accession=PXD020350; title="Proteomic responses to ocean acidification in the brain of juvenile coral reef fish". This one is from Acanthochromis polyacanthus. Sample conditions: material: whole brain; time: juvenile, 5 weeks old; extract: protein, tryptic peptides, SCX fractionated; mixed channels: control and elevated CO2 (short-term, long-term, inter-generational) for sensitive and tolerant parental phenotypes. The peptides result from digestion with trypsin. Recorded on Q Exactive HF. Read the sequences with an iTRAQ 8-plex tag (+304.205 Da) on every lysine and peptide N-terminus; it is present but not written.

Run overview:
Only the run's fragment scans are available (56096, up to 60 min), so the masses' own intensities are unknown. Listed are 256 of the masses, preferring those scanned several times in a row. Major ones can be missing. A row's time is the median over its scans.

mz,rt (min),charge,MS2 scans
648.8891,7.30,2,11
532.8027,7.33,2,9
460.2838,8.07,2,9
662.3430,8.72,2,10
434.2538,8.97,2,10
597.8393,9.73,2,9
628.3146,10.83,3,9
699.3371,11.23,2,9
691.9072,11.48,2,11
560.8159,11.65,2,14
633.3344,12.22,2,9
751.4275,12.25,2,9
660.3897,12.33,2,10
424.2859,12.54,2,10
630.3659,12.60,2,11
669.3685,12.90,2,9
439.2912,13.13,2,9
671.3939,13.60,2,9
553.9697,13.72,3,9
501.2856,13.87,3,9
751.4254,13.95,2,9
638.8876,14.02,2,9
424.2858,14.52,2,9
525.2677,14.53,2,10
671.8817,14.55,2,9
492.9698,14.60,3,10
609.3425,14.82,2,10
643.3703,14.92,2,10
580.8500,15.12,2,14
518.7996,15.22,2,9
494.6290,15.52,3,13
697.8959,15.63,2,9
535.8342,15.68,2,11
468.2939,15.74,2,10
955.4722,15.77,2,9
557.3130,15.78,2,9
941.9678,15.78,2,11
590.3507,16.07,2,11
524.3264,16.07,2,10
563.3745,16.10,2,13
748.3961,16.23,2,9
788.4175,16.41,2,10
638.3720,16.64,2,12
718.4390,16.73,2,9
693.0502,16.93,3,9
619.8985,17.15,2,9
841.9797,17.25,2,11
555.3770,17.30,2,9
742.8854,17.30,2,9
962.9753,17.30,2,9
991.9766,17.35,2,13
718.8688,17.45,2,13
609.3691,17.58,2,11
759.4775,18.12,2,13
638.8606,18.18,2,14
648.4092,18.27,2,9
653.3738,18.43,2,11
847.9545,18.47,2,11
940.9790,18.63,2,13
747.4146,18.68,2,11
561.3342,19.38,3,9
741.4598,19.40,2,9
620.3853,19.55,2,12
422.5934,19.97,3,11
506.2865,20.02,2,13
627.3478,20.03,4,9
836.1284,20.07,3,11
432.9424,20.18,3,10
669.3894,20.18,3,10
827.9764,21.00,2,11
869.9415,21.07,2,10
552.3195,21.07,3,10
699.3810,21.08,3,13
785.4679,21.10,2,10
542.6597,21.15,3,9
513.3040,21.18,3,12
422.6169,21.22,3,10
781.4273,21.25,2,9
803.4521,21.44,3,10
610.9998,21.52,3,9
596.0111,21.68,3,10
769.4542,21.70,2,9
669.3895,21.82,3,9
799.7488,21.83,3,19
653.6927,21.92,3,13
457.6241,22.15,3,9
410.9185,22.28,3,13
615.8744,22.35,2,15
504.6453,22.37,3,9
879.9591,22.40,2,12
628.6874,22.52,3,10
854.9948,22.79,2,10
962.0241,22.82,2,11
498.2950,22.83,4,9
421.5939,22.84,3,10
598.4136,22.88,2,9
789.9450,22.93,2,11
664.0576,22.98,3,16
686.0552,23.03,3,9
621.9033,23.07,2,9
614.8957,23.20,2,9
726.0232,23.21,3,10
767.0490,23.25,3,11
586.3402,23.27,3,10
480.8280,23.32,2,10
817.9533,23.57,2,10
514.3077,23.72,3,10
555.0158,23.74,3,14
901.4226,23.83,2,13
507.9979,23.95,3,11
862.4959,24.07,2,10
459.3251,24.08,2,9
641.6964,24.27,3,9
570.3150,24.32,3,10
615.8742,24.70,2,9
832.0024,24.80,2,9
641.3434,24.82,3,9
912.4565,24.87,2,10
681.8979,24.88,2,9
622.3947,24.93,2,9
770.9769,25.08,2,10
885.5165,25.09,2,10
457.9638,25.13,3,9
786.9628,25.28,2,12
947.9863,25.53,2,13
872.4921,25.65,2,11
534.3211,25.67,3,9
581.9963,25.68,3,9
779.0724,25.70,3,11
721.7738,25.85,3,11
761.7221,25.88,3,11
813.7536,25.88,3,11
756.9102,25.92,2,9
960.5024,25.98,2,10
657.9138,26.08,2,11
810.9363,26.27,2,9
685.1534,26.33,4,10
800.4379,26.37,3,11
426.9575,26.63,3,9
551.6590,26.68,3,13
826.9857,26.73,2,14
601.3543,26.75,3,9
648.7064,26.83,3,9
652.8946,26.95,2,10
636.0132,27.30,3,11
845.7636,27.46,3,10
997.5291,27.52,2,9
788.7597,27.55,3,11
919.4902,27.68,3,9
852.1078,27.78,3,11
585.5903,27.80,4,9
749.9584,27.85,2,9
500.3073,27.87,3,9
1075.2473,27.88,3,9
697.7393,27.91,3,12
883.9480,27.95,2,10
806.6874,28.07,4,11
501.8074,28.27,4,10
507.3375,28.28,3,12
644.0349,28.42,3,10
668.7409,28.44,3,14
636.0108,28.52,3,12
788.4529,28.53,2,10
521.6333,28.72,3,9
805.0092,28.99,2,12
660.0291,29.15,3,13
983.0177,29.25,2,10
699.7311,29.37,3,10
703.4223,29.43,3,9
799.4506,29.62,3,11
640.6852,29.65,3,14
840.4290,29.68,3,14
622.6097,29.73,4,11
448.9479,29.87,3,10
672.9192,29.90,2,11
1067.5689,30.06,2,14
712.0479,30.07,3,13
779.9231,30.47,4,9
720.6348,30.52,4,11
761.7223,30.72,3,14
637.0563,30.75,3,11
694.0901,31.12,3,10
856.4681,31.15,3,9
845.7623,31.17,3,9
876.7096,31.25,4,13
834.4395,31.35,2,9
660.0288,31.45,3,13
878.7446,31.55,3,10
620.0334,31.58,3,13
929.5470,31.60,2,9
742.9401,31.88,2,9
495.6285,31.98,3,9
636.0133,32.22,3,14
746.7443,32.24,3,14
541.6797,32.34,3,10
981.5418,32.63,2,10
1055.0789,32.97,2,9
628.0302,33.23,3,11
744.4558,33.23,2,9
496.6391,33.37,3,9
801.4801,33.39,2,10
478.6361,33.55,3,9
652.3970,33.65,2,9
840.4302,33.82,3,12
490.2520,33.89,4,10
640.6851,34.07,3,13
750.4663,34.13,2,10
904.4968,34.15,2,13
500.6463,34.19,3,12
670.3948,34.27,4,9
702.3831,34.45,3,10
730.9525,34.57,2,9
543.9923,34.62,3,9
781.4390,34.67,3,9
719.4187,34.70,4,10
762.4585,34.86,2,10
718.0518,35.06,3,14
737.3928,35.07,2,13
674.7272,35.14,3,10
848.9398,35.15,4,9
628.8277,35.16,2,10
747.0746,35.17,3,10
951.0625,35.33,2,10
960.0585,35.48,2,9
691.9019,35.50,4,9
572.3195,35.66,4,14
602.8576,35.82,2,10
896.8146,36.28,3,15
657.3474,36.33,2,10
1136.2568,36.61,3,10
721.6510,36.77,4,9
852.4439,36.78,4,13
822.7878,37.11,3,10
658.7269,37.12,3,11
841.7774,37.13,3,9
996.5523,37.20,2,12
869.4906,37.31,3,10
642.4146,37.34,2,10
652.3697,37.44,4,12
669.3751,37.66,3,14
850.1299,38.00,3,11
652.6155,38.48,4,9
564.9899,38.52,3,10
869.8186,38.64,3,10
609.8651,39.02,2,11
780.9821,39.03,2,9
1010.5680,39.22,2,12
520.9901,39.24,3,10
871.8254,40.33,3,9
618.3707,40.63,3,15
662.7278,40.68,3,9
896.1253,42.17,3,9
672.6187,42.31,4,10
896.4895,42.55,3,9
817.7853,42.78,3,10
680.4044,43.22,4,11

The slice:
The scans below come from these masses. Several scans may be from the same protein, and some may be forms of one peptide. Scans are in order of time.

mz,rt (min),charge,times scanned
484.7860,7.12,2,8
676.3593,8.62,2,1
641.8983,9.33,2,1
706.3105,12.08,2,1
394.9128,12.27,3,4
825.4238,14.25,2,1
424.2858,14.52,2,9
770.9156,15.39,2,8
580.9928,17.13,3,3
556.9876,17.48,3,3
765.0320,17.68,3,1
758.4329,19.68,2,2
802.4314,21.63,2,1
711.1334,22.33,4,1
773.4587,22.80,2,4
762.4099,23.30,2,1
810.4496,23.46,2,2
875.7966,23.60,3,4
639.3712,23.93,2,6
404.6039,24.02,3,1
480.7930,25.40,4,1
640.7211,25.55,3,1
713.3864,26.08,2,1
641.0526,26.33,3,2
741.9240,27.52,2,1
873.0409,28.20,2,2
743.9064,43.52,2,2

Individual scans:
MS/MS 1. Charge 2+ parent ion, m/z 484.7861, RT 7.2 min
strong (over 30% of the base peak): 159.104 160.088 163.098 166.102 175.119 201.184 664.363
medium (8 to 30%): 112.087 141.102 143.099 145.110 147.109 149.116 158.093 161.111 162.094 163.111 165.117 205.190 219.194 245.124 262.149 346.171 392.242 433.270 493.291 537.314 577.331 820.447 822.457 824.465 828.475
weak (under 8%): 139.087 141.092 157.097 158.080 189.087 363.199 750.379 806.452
Peptide: no confident match

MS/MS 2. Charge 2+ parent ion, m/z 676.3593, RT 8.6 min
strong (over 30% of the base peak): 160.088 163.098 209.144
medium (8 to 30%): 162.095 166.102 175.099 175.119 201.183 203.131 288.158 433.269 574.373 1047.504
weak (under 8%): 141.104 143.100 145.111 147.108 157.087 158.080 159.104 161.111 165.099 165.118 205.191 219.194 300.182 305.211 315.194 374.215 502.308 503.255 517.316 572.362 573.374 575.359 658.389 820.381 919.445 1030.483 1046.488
Peptide: QVSTEEAQR
Confidence: 90%
Source protein: small monomeric GTPase (A0A3Q1FSG0)
Fragment ions: 175.119 [y1], 305.211 [intact tag], 374.215 [y3], 433.269 [b1], 503.255 [y4], 820.381 [y7], 919.445 [y8]

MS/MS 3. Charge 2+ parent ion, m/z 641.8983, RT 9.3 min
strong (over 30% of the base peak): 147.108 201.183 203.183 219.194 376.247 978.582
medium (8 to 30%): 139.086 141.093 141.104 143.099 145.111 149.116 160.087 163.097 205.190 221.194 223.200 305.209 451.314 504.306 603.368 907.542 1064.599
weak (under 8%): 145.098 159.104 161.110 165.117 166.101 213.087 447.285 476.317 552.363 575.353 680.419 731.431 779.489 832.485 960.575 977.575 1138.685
Peptide: AAGVAGTK
Confidence: 99%
Source protein: Transmembrane serine protease 5 (A0A3Q1FHB2)
Fragment ions: 305.209 [intact tag], 376.247 [b1], 447.285 [b2], 451.314 [y1], 504.306 [b3], 552.363 [y2], 603.368 [b4], 680.419 [y4], 731.431 [b6], 779.489 [y5], 832.485 [b7], 907.542 [y7]

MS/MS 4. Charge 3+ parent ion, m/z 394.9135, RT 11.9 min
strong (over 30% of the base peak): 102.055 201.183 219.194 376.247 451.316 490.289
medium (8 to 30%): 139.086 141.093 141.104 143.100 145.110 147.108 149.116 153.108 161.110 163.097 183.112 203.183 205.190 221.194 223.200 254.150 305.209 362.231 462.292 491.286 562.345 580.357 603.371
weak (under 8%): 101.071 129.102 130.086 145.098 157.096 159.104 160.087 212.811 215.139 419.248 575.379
Peptide: unidentified

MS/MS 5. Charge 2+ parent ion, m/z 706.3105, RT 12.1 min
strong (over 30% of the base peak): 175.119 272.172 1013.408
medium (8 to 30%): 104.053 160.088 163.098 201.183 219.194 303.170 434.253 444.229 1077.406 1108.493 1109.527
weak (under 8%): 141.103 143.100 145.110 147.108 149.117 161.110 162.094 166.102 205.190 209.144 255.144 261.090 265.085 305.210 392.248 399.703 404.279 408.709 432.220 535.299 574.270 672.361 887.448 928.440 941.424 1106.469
Peptide: ETHSGAMEMD
Confidence: 99%
Source protein: Signal recognition particle 9 kDa protein (A0A3Q1G2G3)
Fragment ions: 104.053 [imm(M)], 265.085 [y2], 305.210 [intact tag], 399.703 [b5-H2O 2+], 408.709 [b5 2+], 434.253 [b1], 444.229 [b6 2+], 535.299 [b2], 574.270 [b8 2+], 672.361 [b3], 887.448 [b6]

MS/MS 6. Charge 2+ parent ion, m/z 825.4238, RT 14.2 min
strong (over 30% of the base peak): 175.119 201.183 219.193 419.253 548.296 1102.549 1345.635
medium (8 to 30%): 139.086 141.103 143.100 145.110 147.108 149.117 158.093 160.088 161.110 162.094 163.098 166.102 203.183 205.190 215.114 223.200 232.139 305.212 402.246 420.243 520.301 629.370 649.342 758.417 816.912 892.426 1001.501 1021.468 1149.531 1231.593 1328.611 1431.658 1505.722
Peptide: NETGGEEQVGLGR
Confidence: 99%
Source protein: Signal-induced proliferation-associated 1 (A0A3Q1F6S7)
Fragment ions: 158.093 [y1-NH3], 175.119 [y1], 215.114 [y2-NH3], 232.139 [y2], 305.212 [intact tag], 402.246 [y4], 419.253 [b1], 520.301 [a2], 548.296 [b2], 629.370 [y6], 649.342 [b3], 758.417 [y7], 816.912 [prec-NH3 2+], 892.426 [b6], 1001.501 [y10], 1021.468 [b7], 1102.549 [y11], 1149.531 [b8], 1231.593 [y12]

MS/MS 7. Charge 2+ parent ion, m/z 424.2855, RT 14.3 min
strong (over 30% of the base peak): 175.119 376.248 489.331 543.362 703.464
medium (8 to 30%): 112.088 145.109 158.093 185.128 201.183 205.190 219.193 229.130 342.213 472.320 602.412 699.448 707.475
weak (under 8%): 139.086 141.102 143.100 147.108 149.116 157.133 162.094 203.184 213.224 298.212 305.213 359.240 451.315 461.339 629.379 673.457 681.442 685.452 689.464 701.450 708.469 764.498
Peptide: unidentified

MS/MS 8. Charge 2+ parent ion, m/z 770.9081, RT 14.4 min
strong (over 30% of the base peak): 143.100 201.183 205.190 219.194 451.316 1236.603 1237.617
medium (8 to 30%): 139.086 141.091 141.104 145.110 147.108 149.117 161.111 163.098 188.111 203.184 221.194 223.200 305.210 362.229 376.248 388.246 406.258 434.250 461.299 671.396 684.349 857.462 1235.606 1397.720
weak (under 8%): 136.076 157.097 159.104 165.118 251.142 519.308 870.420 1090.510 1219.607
Peptide: TYDGEGYK
Confidence: 99%
Source protein: diphosphoinositol-polyphosphate diphosphatase (A0A3Q1HBY6)
Fragment ions: 136.076 [imm(Y)], 305.210 [intact tag], 406.258 [b1], 451.316 [y1], 671.396 [y3], 684.349 [b3], 857.462 [y5], 870.420 [b5]

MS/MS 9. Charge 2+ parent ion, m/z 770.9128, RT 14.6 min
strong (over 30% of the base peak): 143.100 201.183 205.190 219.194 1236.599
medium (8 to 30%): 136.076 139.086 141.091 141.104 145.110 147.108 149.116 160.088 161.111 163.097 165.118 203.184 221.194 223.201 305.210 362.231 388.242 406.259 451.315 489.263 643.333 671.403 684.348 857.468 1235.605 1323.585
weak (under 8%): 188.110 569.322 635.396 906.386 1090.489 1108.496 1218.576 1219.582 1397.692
The same precursor as scan 8 and at about the same time. Shared peaks include scan 8's b1, b3, y1, y3 and y5.
Peptide: TYDGEGYK
Confidence: 90%
Source protein: diphosphoinositol-polyphosphate diphosphatase (A0A3Q1HBY6)
Fragment ions: 136.076 [imm(Y)], 305.210 [intact tag], 406.259 [b1], 451.315 [y1], 569.322 [b2], 671.403 [y3], 684.348 [b3], 857.468 [y5], 1090.489 [b7]

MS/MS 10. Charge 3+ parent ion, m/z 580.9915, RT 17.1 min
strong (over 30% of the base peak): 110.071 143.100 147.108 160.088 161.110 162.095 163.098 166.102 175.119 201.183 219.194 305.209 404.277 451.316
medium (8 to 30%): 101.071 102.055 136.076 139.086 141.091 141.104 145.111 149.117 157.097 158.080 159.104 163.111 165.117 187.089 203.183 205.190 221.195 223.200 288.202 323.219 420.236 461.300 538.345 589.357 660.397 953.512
Peptide: VGAGAQGDSGVLLHR
Confidence: 99%
Source protein: Signal-induced proliferation-associated 1 (A0A3Q1F6S7)
Fragment ions: 101.071 [imm(Q)], 110.071 [imm(H)], 175.119 [y1], 305.209 [intact tag], 404.277 [b1], 461.300 [b2], 538.345 [y4], 589.357 [b4], 660.397 [b5], 953.512 [y9]

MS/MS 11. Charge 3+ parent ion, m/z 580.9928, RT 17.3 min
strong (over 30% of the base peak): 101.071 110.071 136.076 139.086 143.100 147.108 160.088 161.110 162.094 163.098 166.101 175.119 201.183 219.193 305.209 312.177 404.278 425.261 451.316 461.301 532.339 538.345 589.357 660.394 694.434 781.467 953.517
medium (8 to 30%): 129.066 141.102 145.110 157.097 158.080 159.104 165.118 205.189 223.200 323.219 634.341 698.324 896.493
The same precursor as scan 10 and at about the same time. Shared peaks include scan 10's b1, b2, b4, b5, y1, y4 and y9.
Peptide: VGAGAQGDSGVLLHR
Confidence: 99%
Source protein: Signal-induced proliferation-associated 1 (A0A3Q1F6S7)
Fragment ions: 101.071 [imm(Q)], 110.071 [imm(H)], 129.066 [int(GA)], 157.097 [int(GV)], 175.119 [y1], 312.177 [y2], 404.278 [b1], 425.261 [y3], 461.301 [b2], 532.339 [b3], 538.345 [y4], 589.357 [b4], 660.394 [b5], 694.434 [y6], 781.467 [y7], 896.493 [y8], 953.517 [y9]

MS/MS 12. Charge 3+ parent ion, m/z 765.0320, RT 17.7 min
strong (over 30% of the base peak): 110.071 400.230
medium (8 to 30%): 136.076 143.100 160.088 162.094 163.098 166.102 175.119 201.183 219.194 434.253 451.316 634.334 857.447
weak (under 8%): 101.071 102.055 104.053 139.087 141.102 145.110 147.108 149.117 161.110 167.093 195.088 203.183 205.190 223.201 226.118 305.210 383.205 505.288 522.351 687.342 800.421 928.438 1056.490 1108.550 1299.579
Peptide: EAEMYQEGGHGLTADPQR
Confidence: 99%
Source protein: Eukaryotic elongation factor 2 kinase (A0A3Q1E9C6)
Fragment ions: 101.071 [imm(Q)], 102.055 [imm(E)], 104.053 [imm(M)], 110.071 [imm(H)], 136.076 [imm(Y)], 167.093 [int(GH-CO)], 175.119 [y1], 195.088 [int(GH)], 226.118 [int(PQ)], 305.210 [intact tag], 383.205 [y3-NH3], 400.230 [y3], 434.253 [b1], 505.288 [b2], 634.334 [b3], 687.342 [y6], 800.421 [y7], 857.447 [y8], 928.438 [b5], 1056.490 [b6], 1108.550 [y11], 1299.579 [b9]

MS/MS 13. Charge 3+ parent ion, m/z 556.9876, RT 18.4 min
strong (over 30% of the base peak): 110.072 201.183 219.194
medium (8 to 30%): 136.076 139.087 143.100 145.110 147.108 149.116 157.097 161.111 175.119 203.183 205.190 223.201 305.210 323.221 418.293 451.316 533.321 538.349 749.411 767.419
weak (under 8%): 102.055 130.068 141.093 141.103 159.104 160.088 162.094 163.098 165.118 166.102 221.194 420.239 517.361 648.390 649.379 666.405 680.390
Peptide: LDFSHVQSK
Confidence: 99%
Source protein: Microtubule-associated protein (A0A3Q1GA81)
Fragment ions: 110.072 [imm(H)], 305.210 [intact tag], 418.293 [b1], 451.316 [y1], 533.321 [b2], 538.349 [y2], 648.390 [y3-H2O], 649.379 [y3-NH3], 666.405 [y3], 680.390 [b3], 749.411 [b4-H2O], 767.419 [b4]

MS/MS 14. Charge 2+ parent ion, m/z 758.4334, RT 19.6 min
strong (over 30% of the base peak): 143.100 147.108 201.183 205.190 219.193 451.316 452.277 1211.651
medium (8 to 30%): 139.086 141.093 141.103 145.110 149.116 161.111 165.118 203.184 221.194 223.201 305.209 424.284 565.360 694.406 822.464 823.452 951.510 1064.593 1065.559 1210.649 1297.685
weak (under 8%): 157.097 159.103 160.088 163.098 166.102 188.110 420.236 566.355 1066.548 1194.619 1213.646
Peptide: FLEEQNK
Confidence: 98%
Source protein: Thyroid hormone receptor associated protein 3a (A0A3Q1FWJ7)
Fragment ions: 424.284 [a1], 451.316 [y1], 452.277 [b1], 565.360 [b2], 694.406 [b3], 822.464 [y4], 823.452 [b4], 951.510 [b5], 1064.593 [y6], 1065.559 [b6]

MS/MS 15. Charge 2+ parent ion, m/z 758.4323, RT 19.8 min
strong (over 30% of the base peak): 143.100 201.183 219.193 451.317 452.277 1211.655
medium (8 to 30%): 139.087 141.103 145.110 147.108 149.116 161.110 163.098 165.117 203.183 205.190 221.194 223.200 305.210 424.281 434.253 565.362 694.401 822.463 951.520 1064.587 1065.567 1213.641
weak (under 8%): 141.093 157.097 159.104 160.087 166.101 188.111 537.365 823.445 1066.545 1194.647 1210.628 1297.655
Same precursor as scan 14 and at about the same time. The peaks in common include scan 14's b2, b3, b4, b5, b6, y1, y4 and y6.
Peptide: FLEEQNK
Confidence: 98%
Source protein: Thyroid hormone receptor associated protein 3a (A0A3Q1FWJ7)
Fragment ions: 305.210 [intact tag], 424.281 [a1], 451.317 [y1], 452.277 [b1], 537.365 [a2], 565.362 [b2], 694.401 [b3], 822.463 [y4], 823.445 [b4], 951.520 [b5], 1064.587 [y6], 1065.567 [b6]

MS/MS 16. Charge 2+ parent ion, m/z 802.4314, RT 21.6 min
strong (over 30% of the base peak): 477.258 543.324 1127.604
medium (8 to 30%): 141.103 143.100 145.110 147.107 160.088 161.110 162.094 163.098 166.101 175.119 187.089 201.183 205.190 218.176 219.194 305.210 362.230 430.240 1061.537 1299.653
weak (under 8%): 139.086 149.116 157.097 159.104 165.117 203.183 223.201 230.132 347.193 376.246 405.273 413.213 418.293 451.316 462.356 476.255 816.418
Peptide: no reliable match

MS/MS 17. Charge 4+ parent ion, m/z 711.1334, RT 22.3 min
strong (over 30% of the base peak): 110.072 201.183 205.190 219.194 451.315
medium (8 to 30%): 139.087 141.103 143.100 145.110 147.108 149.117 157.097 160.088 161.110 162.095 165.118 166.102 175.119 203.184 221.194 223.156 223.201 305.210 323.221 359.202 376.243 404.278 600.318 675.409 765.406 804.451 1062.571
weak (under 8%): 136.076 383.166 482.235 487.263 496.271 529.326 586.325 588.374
Peptide: VGSLDNTAHIPGGGNVMIESHK
Confidence: 90%
Source protein: Microtubule-associated protein (A0A3Q1GA81)
Fragment ions: 110.072 [imm(H)], 305.210 [intact tag], 383.166 [int(PGGGN)], 404.278 [b1], 451.315 [y1], 482.235 [int(PGGGNV)], 588.374 [y2], 600.318 [b9 2+], 675.409 [y3], 765.406 [y12 2+], 804.451 [y4], 1062.571 [b8]

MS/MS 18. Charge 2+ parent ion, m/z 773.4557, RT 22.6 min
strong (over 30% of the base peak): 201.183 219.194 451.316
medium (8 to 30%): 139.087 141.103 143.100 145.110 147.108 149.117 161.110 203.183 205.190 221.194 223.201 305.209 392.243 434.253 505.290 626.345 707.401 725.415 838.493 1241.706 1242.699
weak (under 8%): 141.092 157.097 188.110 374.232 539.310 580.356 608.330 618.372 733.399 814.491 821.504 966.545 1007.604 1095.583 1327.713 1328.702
Peptide: SFSVLQEK
Confidence: 99%
Source protein: Microtubule-associated protein (A0A3Q1GA81)
Fragment ions: 305.209 [intact tag], 392.243 [b1], 451.316 [y1], 539.310 [b2], 580.356 [y2], 608.330 [b3-H2O], 626.345 [b3], 707.401 [b4-H2O], 725.415 [b4], 821.504 [y4], 838.493 [b5], 966.545 [b6], 1007.604 [y6], 1095.583 [b7]

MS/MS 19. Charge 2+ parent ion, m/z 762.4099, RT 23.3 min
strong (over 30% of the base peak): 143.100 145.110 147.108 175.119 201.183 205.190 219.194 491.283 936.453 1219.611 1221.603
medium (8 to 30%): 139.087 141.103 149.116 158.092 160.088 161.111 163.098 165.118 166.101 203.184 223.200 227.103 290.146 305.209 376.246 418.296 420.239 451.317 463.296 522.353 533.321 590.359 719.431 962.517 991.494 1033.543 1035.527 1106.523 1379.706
Peptide: LDEQGLNFQR
Confidence: 60%
Also possible: another sequence or form, probability 40%
Source protein: Signal-induced proliferation-associated 1 (A0A3Q1F6S7), if the peptide is right
Fragment ions: 158.092 [y1-NH3], 175.119 [y1], 418.296 [b1], 533.321 [b2], 991.494 [y8], 1106.523 [y9]

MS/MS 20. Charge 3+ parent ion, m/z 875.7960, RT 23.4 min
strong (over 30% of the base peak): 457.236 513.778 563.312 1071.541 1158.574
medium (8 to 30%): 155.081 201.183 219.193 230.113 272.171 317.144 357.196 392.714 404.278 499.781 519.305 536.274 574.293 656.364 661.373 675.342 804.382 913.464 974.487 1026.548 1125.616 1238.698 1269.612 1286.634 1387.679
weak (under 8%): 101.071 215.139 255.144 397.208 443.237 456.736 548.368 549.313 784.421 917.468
Peptide: VDHGAEIVITQSPGIETGGTSPR
Confidence: 99%
Source protein: Microtubule-associated protein (A0A3Q1GA81)
Fragment ions: 101.071 [imm(Q)], 155.081 [int(PG)], 215.139 [int(IT)], 230.113 [int(TQ)], 255.144 [y2-NH3], 272.171 [y2], 317.144 [int(TQS)], 357.196 [b4 2+], 392.714 [b5 2+], 397.208 [int(PGIE)], 404.278 [b1], 457.236 [b6 2+], 513.778 [b7 2+], 519.305 [b2], 536.274 [y11 2+], 563.312 [b8 2+], 574.293 [y6], 656.364 [b3], 661.373 [b10-H2O 2+], 675.342 [y7], 784.421 [b5], 804.382 [y8], 913.464 [b6], 917.468 [y9], 974.487 [y10], 1026.548 [b7], 1071.541 [y11], 1125.616 [b8], 1158.574 [y12], 1238.698 [b9], 1269.612 [y13-NH3], 1286.634 [y13], 1387.679 [y14]

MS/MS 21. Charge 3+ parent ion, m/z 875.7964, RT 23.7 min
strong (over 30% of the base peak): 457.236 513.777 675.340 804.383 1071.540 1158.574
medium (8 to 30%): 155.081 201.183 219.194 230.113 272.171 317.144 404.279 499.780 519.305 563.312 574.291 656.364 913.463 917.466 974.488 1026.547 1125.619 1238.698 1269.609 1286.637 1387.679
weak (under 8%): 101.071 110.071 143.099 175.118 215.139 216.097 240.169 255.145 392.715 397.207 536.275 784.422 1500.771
The same precursor as scan 20 and at about the same time. Shared peaks include scan 20's y8, y9, y10, y11, y11 2+, y12, y13 and y14.
Peptide: VDHGAEIVITQSPGIETGGTSPR
Confidence: 99%
Source protein: Microtubule-associated protein (A0A3Q1GA81)
Fragment ions: 101.071 [imm(Q)], 110.071 [imm(H)], 155.081 [int(PG)], 175.118 [y1], 215.139 [int(IT)], 216.097 [int(QS)], 230.113 [int(TQ)], 255.145 [y2-NH3], 272.171 [y2], 317.144 [int(TQS)], 392.715 [b5 2+], 397.207 [int(PGIE)], 404.279 [b1], 457.236 [b6 2+], 513.777 [b7 2+], 519.305 [b2], 536.275 [y11 2+], 563.312 [b8 2+], 574.291 [y6], 656.364 [b3], 675.340 [y7], 784.422 [b5], 804.383 [y8], 913.463 [b6], 917.466 [y9], 974.488 [y10], 1026.547 [b7], 1071.540 [y11], 1125.619 [b8], 1158.574 [y12], 1238.698 [b9], 1269.609 [y13-NH3], 1286.637 [y13], 1387.679 [y14], 1500.771 [y15]

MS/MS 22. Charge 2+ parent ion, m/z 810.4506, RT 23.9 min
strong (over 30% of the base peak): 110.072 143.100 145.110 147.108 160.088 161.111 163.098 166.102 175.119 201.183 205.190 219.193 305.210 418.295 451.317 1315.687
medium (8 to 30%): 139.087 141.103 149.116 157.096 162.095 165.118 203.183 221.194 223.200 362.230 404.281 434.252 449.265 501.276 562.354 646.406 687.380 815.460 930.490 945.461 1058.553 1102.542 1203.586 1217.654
Peptide: GSILEESVPSAAR
Confidence: 99%
Source protein: Signal-induced proliferation-associated 1 (A0A3Q1F6S7)
Fragment ions: 175.119 [y1], 305.210 [intact tag], 362.230 [b1], 449.265 [b2], 501.276 [y5], 562.354 [b3], 687.380 [y7], 945.461 [y9], 1058.553 [y10]

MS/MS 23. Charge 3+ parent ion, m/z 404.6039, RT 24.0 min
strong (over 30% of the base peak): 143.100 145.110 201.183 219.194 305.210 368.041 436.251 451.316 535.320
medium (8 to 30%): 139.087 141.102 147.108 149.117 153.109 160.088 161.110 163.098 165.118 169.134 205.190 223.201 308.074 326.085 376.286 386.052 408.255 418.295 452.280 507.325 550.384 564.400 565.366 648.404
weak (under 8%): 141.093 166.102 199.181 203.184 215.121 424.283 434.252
Peptide: unknown

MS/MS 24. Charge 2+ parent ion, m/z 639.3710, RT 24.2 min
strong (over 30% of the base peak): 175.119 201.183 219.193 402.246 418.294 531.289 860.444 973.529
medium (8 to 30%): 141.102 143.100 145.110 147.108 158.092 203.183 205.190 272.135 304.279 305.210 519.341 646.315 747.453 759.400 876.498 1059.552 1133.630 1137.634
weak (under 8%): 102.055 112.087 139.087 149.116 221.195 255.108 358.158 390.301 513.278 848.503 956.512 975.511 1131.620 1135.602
Peptide: LTLDINER
Confidence: 98%
Source protein: UPF2 regulator of nonsense mediated mRNA decay (A0A3Q1HP10)
Fragment ions: 102.055 [imm(E)], 112.087 [imm(R-NH3)], 158.092 [y1-NH3], 175.119 [y1], 305.210 [intact tag], 390.301 [a1], 418.294 [b1], 513.278 [y4-H2O], 519.341 [b2], 531.289 [y4], 646.315 [y5], 747.453 [b4], 759.400 [y6], 860.444 [y7]

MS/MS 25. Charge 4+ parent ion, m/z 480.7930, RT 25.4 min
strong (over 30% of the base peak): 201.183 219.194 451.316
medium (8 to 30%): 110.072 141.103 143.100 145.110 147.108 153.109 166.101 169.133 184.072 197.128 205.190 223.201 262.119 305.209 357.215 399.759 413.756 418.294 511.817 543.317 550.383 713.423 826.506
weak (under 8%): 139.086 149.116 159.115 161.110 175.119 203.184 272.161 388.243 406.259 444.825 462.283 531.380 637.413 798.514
Peptide: THLGLPVFNSVK
Confidence: 99%
Source protein: Succinate-CoA ligase GDP/ADP-forming subunit alph (A0A3Q1ENT6)
Fragment ions: 110.072 [imm(H)], 169.133 [int(PV-CO)], 197.128 [int(PV)], 262.119 [int(FN)], 272.161 [b2 2+], 305.209 [intact tag], 357.215 [b4 2+], 406.259 [b1], 413.756 [b5 2+], 451.316 [y1], 462.283 [b6 2+], 511.817 [b7 2+], 543.317 [b2], 550.383 [y2], 637.413 [y3], 713.423 [b4], 798.514 [a5], 826.506 [b5]

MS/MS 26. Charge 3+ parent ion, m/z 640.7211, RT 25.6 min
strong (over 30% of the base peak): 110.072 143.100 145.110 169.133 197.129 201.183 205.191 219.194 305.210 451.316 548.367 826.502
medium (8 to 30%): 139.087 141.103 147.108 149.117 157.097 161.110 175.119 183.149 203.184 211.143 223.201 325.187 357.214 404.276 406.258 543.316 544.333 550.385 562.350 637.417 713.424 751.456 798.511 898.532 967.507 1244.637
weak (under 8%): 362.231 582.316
Same neutral mass as scan 25, in a different charge state and at about the same time. The peaks in common include scan 25's b1, b2, b4, b4 2+, b5, y1, y2 and y3.
Peptide: THLGLPVFNSVK
Confidence: 99%
Source protein: Succinate-CoA ligase GDP/ADP-forming subunit alph (A0A3Q1ENT6)
Fragment ions: 110.072 [imm(H)], 305.210 [intact tag], 357.214 [b4 2+], 406.258 [b1], 451.316 [y1], 543.316 [b2], 550.385 [y2], 637.417 [y3], 713.424 [b4], 751.456 [y4], 798.511 [a5], 826.502 [b5], 898.532 [y5]

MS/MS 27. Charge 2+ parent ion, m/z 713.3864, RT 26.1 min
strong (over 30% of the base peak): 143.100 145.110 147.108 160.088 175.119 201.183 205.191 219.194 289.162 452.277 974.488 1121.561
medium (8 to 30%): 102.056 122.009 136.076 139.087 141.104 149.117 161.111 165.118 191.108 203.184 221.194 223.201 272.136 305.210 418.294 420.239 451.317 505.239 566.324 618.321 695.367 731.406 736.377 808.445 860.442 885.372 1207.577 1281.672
Peptide: FNEILSENR
Confidence: 99%
Source protein: 5-demethoxyubiquinone hydroxylase, mitochondrial (COQ7, A0A3Q1HQ99)
Fragment ions: 102.056 [imm(E)], 175.119 [y1], 272.136 [y2-NH3], 289.162 [y2], 305.210 [intact tag], 452.277 [b1], 505.239 [y4], 566.324 [b2], 618.321 [y5], 695.367 [b3], 731.406 [y6], 808.445 [b4], 860.442 [y7], 974.488 [y8]

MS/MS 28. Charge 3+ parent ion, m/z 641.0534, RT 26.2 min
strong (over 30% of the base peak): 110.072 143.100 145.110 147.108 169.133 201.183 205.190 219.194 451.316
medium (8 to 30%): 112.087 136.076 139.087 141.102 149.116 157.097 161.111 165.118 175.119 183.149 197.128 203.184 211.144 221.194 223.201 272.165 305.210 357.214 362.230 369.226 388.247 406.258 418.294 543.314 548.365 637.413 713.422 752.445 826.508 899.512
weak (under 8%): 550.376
Against scan 25, this peptide measures about 1.00 Da heavier. Recurring here: scan 25's b2, b2 2+, b4, b4 2+, b5, y1, y2 and y3.
Peptide: THLGLPVFN(+0.98)SVK
Confidence: 99%
Source protein: Succinate-CoA ligase GDP/ADP-forming subunit alph (A0A3Q1ENT6)
Fragment ions: 110.072 [imm(H)], 272.165 [b2 2+], 305.210 [intact tag], 357.214 [b4 2+], 406.258 [b1], 451.316 [y1], 543.314 [b2], 550.376 [y2], 637.413 [y3], 713.422 [b4], 752.445 [y4], 826.508 [b5], 899.512 [y5]

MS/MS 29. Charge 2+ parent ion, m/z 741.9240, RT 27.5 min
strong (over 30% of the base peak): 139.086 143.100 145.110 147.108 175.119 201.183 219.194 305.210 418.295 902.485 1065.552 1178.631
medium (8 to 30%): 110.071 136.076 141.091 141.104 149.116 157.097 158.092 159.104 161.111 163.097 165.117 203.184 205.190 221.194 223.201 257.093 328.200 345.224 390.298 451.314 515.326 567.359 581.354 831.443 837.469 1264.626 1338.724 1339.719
Peptide: IYAGQMAVLGR
Confidence: 99%
Source protein: 5-demethoxyubiquinone hydroxylase, mitochondrial (COQ7, A0A3Q1HQ99)
Fragment ions: 136.076 [imm(Y)], 158.092 [y1-NH3], 175.119 [y1], 305.210 [intact tag], 328.200 [y3-NH3], 345.224 [y3], 390.298 [a1], 418.295 [b1], 515.326 [y5], 581.354 [b2], 831.443 [y8], 837.469 [b5], 902.485 [y9], 1065.552 [y10]

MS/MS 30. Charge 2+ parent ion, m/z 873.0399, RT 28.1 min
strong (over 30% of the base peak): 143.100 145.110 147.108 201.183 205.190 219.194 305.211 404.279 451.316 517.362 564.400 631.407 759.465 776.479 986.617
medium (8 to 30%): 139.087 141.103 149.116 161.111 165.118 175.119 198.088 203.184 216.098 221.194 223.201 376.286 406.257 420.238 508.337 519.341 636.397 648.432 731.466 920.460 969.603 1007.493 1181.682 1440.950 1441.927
Peptide: VLNQPLPDLK
Confidence: 99%
Source protein: Microtubule-associated protein (A0A3Q1GA81)
Fragment ions: 305.211 [intact tag], 376.286 [a1], 404.279 [b1], 451.316 [y1], 517.362 [b2], 564.400 [y2], 631.407 [b3], 731.466 [a4], 759.465 [b4], 776.479 [y4], 969.603 [b6], 986.617 [y6], 1181.682 [b8]

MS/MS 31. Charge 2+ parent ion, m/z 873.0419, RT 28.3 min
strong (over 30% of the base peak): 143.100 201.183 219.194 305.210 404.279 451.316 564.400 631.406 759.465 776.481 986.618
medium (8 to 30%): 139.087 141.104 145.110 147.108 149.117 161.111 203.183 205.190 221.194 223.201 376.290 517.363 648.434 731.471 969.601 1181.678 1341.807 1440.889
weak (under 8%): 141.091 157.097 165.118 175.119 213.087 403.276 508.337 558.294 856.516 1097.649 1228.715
The same precursor as scan 30 and at about the same time. Shared peaks include scan 30's b3, b4, b6, b8, y1, y2, y4 and y6.
Peptide: VLNQPLPDLK
Confidence: 99%
Source protein: Microtubule-associated protein (A0A3Q1GA81)
Fragment ions: 213.087 [int(PD)], 305.210 [intact tag], 404.279 [b1], 451.316 [y1], 517.363 [b2], 564.400 [y2], 631.406 [b3], 731.471 [a4], 759.465 [b4], 776.481 [y4], 856.516 [b5], 969.601 [b6], 986.618 [y6], 1097.649 [y7-NH3], 1181.678 [b8], 1228.715 [y8], 1341.807 [y9]

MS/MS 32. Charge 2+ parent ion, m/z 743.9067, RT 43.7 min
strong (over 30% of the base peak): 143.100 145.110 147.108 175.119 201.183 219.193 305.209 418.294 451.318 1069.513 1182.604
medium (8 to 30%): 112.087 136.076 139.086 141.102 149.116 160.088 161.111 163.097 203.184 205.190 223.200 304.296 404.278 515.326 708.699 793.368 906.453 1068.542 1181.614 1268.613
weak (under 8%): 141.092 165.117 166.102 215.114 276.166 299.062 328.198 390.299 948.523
Peptide: unknown

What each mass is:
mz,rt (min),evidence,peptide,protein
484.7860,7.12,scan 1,unlabelled,-
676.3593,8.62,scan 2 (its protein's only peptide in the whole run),QVSTEEAQR,small monomeric GTPase (A0A3Q1FSG0) (rests on one peptide)
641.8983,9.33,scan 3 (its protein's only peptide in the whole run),AAGVAGTK,Transmembrane serine protease 5 (A0A3Q1FHB2) (rests on one peptide)
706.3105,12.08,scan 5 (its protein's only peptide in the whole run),ETHSGAMEMD,Signal recognition particle 9 kDa protein (A0A3Q1G2G3) (rests on one peptide)
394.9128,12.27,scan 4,unlabelled,-
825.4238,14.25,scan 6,NETGGEEQVGLGR,Signal-induced proliferation-associated 1 (A0A3Q1F6S7)
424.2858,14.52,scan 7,unlabelled,-
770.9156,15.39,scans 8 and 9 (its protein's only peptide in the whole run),TYDGEGYK,diphosphoinositol-polyphosphate diphosphatase (A0A3Q1HBY6) (rests on one peptide)
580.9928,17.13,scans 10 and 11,VGAGAQGDSGVLLHR,Signal-induced proliferation-associated 1 (A0A3Q1F6S7)
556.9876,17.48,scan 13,LDFSHVQSK,Microtubule-associated protein (A0A3Q1GA81)
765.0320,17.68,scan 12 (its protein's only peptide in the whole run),EAEMYQEGGHGLTADPQR,Eukaryotic elongation factor 2 kinase (A0A3Q1E9C6) (rests on one peptide)
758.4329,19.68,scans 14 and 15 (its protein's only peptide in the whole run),FLEEQNK,Thyroid hormone receptor associated protein 3a (A0A3Q1FWJ7) (rests on one peptide)
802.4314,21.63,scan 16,unlabelled,-
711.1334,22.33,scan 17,VGSLDNTAHIPGGGNVMIESHK,Microtubule-associated protein (A0A3Q1GA81)
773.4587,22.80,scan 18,SFSVLQEK,Microtubule-associated protein (A0A3Q1GA81)
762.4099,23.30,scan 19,LDEQGLNFQR (uncertain),"Signal-induced proliferation-associated 1 (A0A3Q1F6S7), if the peptide is right"
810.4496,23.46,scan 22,GSILEESVPSAAR,Signal-induced proliferation-associated 1 (A0A3Q1F6S7)
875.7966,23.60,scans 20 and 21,VDHGAEIVITQSPGIETGGTSPR,Microtubule-associated protein (A0A3Q1GA81)
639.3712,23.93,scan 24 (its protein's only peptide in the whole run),LTLDINER,UPF2 regulator of nonsense mediated mRNA decay (A0A3Q1HP10) (rests on one peptide)
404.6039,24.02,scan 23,unlabelled,-
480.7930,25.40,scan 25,THLGLPVFNSVK,Succinate-CoA ligase GDP/ADP-forming subunit alph (A0A3Q1ENT6)
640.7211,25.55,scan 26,THLGLPVFNSVK,Succinate-CoA ligase GDP/ADP-forming subunit alph (A0A3Q1ENT6)
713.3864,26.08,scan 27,FNEILSENR,COQ7
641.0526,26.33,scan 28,THLGLPVFN(+0.98)SVK,Succinate-CoA ligase GDP/ADP-forming subunit alph (A0A3Q1ENT6)
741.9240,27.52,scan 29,IYAGQMAVLGR,COQ7
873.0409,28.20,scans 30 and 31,VLNQPLPDLK,Microtubule-associated protein (A0A3Q1GA81)
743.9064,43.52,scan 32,unlabelled,-

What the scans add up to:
- Scans 6, 10, 11 and 22: 3 peptides of Signal-induced proliferation-associated 1 (A0A3Q1F6S7). These scans cover residues 98-112, 303-315 and 419-431 of its 1047 residues. Scan 19 may belong here too.
- Scans 13, 17, 18, 20, 21, 30 and 31: 5 peptides of Microtubule-associated protein (A0A3Q1GA81). These scans cover residues 87-94, 115-124, 152-160, 193-214 and 225-247 of its 278 residues.
- Scans 27 and 29: 2 peptides of 5-demethoxyubiquinone hydroxylase, mitochondrial (COQ7, A0A3Q1HQ99). These scans cover residues 53-63 and 84-92 of its 204 residues.